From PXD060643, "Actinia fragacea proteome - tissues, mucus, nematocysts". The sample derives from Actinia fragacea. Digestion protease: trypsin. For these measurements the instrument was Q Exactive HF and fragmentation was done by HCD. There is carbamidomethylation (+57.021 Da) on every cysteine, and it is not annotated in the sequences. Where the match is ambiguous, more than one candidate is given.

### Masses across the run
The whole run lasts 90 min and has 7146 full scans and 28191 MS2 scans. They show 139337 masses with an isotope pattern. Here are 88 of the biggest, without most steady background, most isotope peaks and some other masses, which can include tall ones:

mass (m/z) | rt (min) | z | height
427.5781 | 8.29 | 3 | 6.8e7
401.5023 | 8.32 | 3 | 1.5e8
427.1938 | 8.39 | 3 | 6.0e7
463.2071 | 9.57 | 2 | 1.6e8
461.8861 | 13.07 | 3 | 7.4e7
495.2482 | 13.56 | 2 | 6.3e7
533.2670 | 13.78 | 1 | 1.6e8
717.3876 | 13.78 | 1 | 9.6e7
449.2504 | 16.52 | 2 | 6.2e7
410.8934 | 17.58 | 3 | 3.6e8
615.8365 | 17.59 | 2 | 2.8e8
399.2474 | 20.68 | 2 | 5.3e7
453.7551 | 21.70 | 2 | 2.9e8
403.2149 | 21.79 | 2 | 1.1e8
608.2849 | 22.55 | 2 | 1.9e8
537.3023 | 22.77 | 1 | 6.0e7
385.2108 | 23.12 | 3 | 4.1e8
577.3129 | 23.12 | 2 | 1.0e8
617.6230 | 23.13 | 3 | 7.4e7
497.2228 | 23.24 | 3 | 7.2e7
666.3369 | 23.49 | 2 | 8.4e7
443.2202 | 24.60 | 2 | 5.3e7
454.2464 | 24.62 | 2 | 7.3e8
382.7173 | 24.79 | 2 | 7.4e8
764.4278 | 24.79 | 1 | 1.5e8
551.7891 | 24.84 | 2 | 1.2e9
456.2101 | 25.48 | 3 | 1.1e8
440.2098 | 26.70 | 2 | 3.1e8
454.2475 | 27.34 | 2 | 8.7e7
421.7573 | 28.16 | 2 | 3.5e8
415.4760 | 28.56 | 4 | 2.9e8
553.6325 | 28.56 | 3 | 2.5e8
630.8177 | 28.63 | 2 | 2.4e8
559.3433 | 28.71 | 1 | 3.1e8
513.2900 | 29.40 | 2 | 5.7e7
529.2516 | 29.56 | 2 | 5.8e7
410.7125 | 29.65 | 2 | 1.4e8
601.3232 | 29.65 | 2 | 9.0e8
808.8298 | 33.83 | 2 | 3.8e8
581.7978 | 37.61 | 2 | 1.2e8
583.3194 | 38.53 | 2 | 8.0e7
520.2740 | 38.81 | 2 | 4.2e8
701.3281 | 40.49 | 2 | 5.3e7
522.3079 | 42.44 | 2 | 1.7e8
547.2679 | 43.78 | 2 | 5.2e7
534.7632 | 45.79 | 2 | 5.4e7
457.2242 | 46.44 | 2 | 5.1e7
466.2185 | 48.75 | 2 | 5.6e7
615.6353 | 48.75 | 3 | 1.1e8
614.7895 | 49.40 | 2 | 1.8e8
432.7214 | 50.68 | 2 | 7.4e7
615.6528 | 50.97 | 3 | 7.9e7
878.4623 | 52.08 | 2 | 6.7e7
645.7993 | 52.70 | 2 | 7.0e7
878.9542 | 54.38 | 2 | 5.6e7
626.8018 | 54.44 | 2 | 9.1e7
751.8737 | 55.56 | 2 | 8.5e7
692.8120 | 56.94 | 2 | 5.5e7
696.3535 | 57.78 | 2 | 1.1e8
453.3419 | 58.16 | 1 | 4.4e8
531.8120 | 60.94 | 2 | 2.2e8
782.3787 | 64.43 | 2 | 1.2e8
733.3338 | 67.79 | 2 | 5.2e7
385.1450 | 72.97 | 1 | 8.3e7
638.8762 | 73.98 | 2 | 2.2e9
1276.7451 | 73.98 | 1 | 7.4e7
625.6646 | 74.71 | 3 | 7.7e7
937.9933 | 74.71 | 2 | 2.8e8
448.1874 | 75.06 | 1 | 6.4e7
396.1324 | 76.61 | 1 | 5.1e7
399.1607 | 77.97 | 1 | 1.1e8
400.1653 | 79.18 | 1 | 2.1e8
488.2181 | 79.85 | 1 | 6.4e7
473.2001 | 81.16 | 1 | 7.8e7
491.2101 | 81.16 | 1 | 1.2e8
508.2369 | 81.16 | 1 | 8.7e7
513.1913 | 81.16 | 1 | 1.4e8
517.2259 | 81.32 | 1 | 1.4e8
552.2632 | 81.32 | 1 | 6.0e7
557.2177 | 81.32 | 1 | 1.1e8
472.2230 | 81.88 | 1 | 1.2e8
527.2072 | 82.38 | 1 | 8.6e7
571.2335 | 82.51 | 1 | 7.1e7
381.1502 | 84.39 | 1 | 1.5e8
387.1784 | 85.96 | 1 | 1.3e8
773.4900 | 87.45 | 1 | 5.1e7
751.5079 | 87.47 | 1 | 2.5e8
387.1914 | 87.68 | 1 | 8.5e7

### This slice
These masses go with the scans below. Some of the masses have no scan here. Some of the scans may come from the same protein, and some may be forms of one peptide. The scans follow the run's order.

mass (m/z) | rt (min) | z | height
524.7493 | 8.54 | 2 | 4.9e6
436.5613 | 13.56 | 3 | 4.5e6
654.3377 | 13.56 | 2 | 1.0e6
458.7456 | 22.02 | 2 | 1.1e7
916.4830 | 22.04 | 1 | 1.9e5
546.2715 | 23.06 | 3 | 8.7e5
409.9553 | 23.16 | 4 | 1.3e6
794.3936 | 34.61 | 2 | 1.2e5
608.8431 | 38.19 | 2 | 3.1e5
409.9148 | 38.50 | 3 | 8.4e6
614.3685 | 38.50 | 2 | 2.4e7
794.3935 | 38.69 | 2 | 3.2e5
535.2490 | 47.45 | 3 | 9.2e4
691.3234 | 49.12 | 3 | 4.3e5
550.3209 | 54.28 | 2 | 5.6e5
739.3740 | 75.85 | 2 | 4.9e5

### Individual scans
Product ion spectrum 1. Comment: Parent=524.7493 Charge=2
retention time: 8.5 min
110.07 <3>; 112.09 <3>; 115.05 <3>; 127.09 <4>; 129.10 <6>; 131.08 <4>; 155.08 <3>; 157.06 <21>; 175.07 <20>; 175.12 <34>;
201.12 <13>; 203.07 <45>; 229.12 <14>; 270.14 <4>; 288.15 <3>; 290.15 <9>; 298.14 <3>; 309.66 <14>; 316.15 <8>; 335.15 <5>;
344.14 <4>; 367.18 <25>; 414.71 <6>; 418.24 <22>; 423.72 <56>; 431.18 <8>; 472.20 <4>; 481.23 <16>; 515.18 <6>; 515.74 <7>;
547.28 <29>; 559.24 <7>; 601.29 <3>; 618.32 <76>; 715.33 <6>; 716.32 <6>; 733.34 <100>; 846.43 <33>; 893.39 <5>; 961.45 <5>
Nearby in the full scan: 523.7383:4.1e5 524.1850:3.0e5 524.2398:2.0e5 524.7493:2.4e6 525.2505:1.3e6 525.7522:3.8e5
Interpreted peaks: 112.09 immonium R-17; 175.07 a2; 175.12 y1; 201.12 internal DL-28; 203.07 b2; 229.12 internal DL; 288.15 a3; 290.15 y2; 298.14 b3-18; 309.66 y5^2; 316.15 b3; 344.14 internal DLD; 367.18 y6^2; 414.71 y7-18^2; 418.24 y3; 423.72 y7^2; 431.18 b4; 481.23 y8^2; 515.74 precursor-18^2; 547.28 y4; 601.29 y5-17; 618.32 y5; 715.33 y6-18; 716.32 y6-17; 733.34 y6; 846.43 y7; 961.45 y8
Shortlist:
1) SDLDAEKDR (confidence 99%)
Protein: Major antigen-like (LOC116302485, A0A6P8ILG1, Actinia tenebrosa)

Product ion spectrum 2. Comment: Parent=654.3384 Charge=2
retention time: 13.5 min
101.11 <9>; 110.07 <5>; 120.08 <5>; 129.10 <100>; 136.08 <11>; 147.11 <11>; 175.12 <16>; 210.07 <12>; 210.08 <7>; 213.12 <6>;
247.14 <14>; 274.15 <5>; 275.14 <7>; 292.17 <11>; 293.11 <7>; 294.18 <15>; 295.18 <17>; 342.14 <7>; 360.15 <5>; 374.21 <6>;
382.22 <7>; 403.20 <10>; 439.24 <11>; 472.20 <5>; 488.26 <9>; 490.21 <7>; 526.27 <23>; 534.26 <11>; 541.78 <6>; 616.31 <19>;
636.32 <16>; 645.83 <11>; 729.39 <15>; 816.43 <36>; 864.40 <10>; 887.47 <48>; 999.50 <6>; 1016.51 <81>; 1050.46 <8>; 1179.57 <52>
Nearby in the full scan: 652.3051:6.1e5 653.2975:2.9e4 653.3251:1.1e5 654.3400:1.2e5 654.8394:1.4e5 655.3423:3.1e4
Interpreted peaks: 101.11 a1; 136.08 immonium Y; 175.12 y1; 274.15 b2-18; 275.14 b2-17; 292.17 b2; 293.11 internal YE; 374.21 y3; 403.20 b3-18; 488.26 y4; 616.31 y5; 645.83 precursor-17^2; 729.39 y6; 816.43 y7; 887.47 y8; 1016.51 y9; 1179.57 y10
Shortlist:
1) KYEASLQNAQR (confidence 99%)
Protein: Major antigen-like (LOC116302485, A0A6P8ILG1, Actinia tenebrosa)

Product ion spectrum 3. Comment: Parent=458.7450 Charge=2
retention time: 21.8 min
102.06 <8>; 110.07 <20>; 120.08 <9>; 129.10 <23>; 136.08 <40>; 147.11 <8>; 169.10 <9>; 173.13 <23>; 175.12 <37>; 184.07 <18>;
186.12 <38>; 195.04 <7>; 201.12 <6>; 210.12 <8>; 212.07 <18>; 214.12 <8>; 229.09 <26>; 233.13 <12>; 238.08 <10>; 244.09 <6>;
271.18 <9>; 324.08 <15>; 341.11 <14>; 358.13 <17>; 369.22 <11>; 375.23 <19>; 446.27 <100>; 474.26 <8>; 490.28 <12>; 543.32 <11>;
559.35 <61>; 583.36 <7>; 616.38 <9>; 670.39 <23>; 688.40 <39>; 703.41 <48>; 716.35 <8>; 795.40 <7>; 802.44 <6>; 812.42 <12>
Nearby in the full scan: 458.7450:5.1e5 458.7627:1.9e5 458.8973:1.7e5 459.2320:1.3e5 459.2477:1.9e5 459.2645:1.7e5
Interpreted peaks: 102.06 immonium E; 173.13 internal SL-28; 175.12 y1; 201.12 internal SL; 212.07 b2-17; 229.09 b2; 244.09 internal NE; 271.18 y2-17; 341.11 b3-17; 358.13 b3; 375.23 y3; 446.27 y4; 559.35 y5; 670.39 y6-18; 688.40 y6; 802.44 y7
Shortlist:
1) NNEIASLR (confidence 98%)
Protein: Major antigen-like (LOC116302485, A0A6P8ILG1, Actinia tenebrosa)

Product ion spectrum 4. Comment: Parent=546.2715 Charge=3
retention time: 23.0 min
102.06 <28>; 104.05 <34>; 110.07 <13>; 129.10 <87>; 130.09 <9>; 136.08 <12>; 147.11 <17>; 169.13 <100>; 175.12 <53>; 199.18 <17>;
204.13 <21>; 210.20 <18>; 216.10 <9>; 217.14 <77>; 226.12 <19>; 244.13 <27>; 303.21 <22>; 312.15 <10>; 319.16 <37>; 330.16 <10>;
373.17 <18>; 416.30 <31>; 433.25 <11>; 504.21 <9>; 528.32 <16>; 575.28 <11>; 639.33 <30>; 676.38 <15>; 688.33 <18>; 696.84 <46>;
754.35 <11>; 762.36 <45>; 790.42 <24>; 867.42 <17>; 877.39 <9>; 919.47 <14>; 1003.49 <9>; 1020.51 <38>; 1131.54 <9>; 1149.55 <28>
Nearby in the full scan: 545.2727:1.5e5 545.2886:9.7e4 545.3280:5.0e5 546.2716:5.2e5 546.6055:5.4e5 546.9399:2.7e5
Interpreted peaks: 102.06 immonium E; 104.05 immonium M; 175.12 y1; 217.14 a2; 244.13 internal DK; 303.21 y2; 373.17 internal DKE; 416.30 y3; 504.21 internal MDKE; 575.28 y9^2; 639.33 y10^2; 676.38 y5; 688.33 y11-17^2; 696.84 y11^2; 762.36 y12^2; 790.42 y6; 919.47 y7; 1003.49 y8-17; 1020.51 y8; 1131.54 y9-18; 1149.55 y9
Shortlist:
1) LMDKETENEMLKR (confidence 99%)
Protein: Major antigen-like (LOC116302485, A0A6P8ILG1, Actinia tenebrosa)

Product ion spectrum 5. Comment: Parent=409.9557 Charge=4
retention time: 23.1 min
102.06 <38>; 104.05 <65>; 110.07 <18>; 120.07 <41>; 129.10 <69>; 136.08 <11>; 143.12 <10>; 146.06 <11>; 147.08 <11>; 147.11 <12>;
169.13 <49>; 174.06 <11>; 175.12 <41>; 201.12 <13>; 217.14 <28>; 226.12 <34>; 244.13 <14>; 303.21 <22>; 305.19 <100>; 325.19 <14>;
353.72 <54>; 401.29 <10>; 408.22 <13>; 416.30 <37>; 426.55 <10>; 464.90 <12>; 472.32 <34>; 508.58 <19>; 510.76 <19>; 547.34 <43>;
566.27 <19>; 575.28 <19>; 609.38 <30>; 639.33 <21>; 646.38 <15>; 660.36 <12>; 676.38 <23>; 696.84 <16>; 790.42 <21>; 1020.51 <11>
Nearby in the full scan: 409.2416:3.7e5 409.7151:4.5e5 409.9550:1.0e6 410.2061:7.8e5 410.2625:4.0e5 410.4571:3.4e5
Same neutral mass as scan 4, in a different charge state and at about the same time. Shared peaks include scan 4's y2, y3, y5, y6, y8, y9^2, y10^2 and y11^2.
Interpreted peaks: 102.06 immonium E; 104.05 immonium M; 175.12 y1; 217.14 a2; 244.13 internal DK; 303.21 y2; 416.30 y3; 426.55 y10^3; 464.90 y11^3; 508.58 y12^3; 510.76 y8^2; 547.34 y4; 566.27 y9-18^2; 575.28 y9^2; 639.33 y10^2; 676.38 y5; 696.84 y11^2; 790.42 y6; 1020.51 y8
Shortlist:
1) LMDKETENEMLKR (confidence 99%)
Protein: Major antigen-like (LOC116302485, A0A6P8ILG1, Actinia tenebrosa)

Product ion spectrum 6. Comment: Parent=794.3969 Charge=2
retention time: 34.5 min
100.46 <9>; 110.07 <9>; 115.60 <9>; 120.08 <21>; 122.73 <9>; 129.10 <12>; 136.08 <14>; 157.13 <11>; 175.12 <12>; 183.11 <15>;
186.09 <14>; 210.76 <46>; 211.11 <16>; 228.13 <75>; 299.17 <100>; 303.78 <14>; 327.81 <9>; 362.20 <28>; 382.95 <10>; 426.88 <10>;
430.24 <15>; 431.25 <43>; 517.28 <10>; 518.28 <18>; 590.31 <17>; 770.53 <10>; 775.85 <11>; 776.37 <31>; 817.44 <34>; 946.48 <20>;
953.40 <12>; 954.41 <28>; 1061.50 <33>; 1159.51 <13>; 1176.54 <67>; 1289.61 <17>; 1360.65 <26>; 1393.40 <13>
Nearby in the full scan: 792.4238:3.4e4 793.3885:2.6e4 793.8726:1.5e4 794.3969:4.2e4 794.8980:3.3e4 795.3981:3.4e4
Interpreted peaks: 129.10 y1-18; 186.09 internal NA; 211.11 b2-17; 228.13 b2; 299.17 b3; 362.20 y3; 590.31 y5; 817.44 y7; 946.48 y8; 1061.50 y9; 1159.51 y10-17; 1176.54 y10; 1289.61 y11; 1360.65 y12
Shortlist:
1) INALDN(deam)EVQEVNTK (confidence 98%)
Protein: Major antigen-like (LOC116302485, A0A6P8ILG1, Actinia tenebrosa)

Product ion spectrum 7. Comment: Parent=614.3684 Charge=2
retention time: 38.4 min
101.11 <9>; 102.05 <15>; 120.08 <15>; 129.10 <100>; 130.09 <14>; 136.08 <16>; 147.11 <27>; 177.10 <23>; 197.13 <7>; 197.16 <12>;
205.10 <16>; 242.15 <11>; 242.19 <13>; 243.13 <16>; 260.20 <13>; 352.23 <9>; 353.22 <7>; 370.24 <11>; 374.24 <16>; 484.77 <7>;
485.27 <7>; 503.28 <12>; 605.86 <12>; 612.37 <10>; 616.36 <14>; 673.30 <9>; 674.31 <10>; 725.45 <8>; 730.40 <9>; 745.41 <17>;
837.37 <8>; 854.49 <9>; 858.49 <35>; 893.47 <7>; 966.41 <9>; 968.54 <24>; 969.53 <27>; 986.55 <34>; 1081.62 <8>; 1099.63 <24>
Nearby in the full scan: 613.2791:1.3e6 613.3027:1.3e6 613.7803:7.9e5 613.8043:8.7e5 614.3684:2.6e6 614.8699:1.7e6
Interpreted peaks: 101.11 a1; 102.05 immonium E; 129.10 y1-18; 130.09 y1-17; 147.11 y1; 242.15 internal LQ; 242.19 b2; 243.13 internal LE; 260.20 y2; 352.23 b3-18; 353.22 b3-17; 370.24 b3; 374.24 y3; 484.77 b8^2; 485.27 y4-18; 503.28 y4; 605.86 precursor-17^2; 612.37 b5; 616.36 y5; 725.45 b6; 745.41 y6; 854.49 b7; 858.49 y7; 968.54 b8; 969.53 y8-17; 986.55 y8; 1081.62 b9; 1099.63 y9
Shortlist:
1) KLQLEIENLK (confidence 99%)
Protein: Major antigen-like (LOC116302485, A0A6P8ILG1, Actinia tenebrosa)

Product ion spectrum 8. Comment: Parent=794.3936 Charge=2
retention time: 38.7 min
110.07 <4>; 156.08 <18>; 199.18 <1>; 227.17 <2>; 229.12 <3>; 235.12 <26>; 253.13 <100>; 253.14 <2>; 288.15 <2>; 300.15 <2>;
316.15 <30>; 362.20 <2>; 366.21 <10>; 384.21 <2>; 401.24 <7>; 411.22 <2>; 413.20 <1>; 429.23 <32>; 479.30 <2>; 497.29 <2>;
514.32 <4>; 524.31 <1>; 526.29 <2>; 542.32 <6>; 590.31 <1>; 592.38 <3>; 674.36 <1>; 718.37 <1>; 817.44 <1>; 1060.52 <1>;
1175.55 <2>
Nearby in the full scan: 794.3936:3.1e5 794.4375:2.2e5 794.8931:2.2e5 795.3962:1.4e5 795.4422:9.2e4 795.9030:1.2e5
Same precursor as scan 6, but 4 min later. A modification may sit on another residue here, which would move the fragments between the two sites. Shared peaks include scan 6's y3, y5 and y7.
Interpreted peaks: 229.12 b2; 300.15 b3; 362.20 y3; 590.31 y5; 718.37 y6; 817.44 y7; 1060.52 y9; 1175.55 y10
Shortlist:
1) IN(deam)ALDNEVQEVNTK (confidence 90%)
Protein: Major antigen-like (LOC116302485, A0A6P8ILG1, Actinia tenebrosa)

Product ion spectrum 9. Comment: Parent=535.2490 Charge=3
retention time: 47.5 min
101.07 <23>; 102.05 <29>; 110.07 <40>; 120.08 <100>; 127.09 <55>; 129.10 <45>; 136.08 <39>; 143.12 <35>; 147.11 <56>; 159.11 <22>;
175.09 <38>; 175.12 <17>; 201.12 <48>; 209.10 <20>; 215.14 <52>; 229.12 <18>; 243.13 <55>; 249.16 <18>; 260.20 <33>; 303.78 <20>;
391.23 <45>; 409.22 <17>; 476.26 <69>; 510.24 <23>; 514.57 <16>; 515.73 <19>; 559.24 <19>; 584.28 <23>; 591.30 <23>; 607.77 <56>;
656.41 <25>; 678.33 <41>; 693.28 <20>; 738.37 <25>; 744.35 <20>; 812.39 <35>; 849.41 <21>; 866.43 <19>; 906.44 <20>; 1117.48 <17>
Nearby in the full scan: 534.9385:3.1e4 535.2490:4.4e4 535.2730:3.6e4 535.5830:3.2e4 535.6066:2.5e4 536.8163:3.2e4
Interpreted peaks: 102.05 immonium E; 110.07 immonium H; 120.08 immonium F; 175.12 y1; 215.14 a2; 243.13 b2; 476.26 y4; 515.73 y9^2; 559.24 y10^2; 607.77 y11^2; 744.35 y6; 1117.48 y10
Shortlist:
1) IEFPSGNDHMPFGR (confidence 99%)
Protein: Uncharacterized protein LOC116297563 (LOC116297563, A0A6P8HZ64, Actinia tenebrosa)

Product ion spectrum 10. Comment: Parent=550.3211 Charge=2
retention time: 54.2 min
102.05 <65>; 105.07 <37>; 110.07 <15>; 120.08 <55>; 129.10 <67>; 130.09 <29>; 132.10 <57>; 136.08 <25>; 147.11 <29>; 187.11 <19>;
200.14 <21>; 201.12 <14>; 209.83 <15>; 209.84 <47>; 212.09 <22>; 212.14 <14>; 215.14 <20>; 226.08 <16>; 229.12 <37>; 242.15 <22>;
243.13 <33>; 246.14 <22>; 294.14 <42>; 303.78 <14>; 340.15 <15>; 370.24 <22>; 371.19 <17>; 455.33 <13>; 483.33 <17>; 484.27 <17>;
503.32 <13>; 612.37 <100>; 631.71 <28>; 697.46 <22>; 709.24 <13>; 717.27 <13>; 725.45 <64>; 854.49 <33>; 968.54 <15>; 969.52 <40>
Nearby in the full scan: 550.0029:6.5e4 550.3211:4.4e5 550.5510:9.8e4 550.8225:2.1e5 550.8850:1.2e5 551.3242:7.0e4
Compared with scan 7, the neutral mass is about 128.09 Da lighter. The peaks in common include scan 7's b3, b5, b6, b7 and b8. Shifted by that mass: scan 7's y2 to 132.10 (y1 here), y3 to 246.14 (y2 here).
Interpreted peaks: 102.05 immonium E; 132.10 y1; 229.12 y2-17; 246.14 y2; 370.24 b3; 371.19 internal QLE; 455.33 a4; 483.33 b4; 484.27 internal LQLE; 612.37 b5; 697.46 a6; 725.45 b6; 854.49 b7; 968.54 b8
Shortlist:
1) KLQLEIENL (confidence 99%)
Protein: Major antigen-like (LOC116302485, A0A6P8ILG1, Actinia tenebrosa)

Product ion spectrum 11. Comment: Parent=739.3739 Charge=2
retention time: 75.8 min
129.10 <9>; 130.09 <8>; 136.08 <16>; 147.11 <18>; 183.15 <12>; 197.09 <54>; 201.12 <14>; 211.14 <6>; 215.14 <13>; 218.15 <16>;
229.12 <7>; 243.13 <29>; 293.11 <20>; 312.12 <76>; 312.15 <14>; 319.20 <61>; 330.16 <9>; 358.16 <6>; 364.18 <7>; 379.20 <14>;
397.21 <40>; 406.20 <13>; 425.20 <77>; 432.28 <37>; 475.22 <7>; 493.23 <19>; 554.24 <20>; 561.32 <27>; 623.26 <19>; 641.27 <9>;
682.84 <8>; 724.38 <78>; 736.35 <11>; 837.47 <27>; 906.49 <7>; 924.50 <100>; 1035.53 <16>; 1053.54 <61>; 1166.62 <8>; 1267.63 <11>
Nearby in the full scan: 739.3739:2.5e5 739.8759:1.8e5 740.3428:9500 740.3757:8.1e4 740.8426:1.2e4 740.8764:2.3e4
Interpreted peaks: 129.10 y1-18; 130.09 y1-17; 136.08 immonium Y; 147.11 y1; 197.09 b2; 201.12 y2-17; 215.14 internal IT; 218.15 y2; 229.12 internal DL; 243.13 internal LE; 293.11 internal YE; 312.12 b3; 312.15 internal LES-18; 319.20 y3; 330.16 internal LES; 358.16 internal DLE; 364.18 internal SLY; 397.21 a4; 406.20 internal LYE; 425.20 b4; 432.28 y4; 493.23 internal ESLY; 554.24 b5; 561.32 y5; 623.26 b6-18; 641.27 b6; 724.38 y6; 736.35 b7-18; 837.47 y7; 906.49 y8-18; 924.50 y8; 1035.53 y9-18; 1053.54 y9; 1166.62 y10
Shortlist:
1) VN(-nh3)DLESLYEITAK (confidence 75%)
2) other (confidence 25%)
Protein: Major antigen-like (LOC116302485, A0A6P8ILG1, Actinia tenebrosa), if the peptide is right

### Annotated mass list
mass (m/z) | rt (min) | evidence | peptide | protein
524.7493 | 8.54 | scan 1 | SDLDAEKDR | Major antigen-like (A0A6P8ILG1)
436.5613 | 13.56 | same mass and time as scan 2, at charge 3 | KYEASLQNAQR | Major antigen-like (A0A6P8ILG1)
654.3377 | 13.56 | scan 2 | KYEASLQNAQR | Major antigen-like (A0A6P8ILG1)
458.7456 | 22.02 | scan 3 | NNEIASLR | Major antigen-like (A0A6P8ILG1)
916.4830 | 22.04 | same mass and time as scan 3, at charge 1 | NNEIASLR | Major antigen-like (A0A6P8ILG1)
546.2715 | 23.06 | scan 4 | LMDKETENEMLKR | Major antigen-like (A0A6P8ILG1)
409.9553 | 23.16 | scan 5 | LMDKETENEMLKR | Major antigen-like (A0A6P8ILG1)
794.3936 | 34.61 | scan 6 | INALDN(deam)EVQEVNTK | Major antigen-like (A0A6P8ILG1)
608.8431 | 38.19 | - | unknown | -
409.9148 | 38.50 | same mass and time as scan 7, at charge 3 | KLQLEIENLK | Major antigen-like (A0A6P8ILG1)
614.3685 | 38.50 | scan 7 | KLQLEIENLK | Major antigen-like (A0A6P8ILG1)
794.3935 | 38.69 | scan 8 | IN(deam)ALDNEVQEVNTK | Major antigen-like (A0A6P8ILG1)
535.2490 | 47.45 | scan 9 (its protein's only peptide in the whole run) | IEFPSGNDHMPFGR | Uncharacterized protein LOC116297563 (A0A6P8HZ64) (rests on one peptide)
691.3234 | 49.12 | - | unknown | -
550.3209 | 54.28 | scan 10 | KLQLEIENL | Major antigen-like (A0A6P8ILG1)
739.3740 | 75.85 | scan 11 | VN(-nh3)DLESLYEITAK (uncertain) | Major antigen-like (A0A6P8ILG1), if the peptide is right

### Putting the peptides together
- Scans 1, 2, 3, 4, 5, 6, 7, 8 and 10: 7 peptides of Major antigen-like (LOC116302485, A0A6P8ILG1, Actinia tenebrosa). These scans cover residues 89-98, 129-141, 147-154, 252-262, 535-543 and 593-606 of its 2835 residues. Scan 11 may belong here too.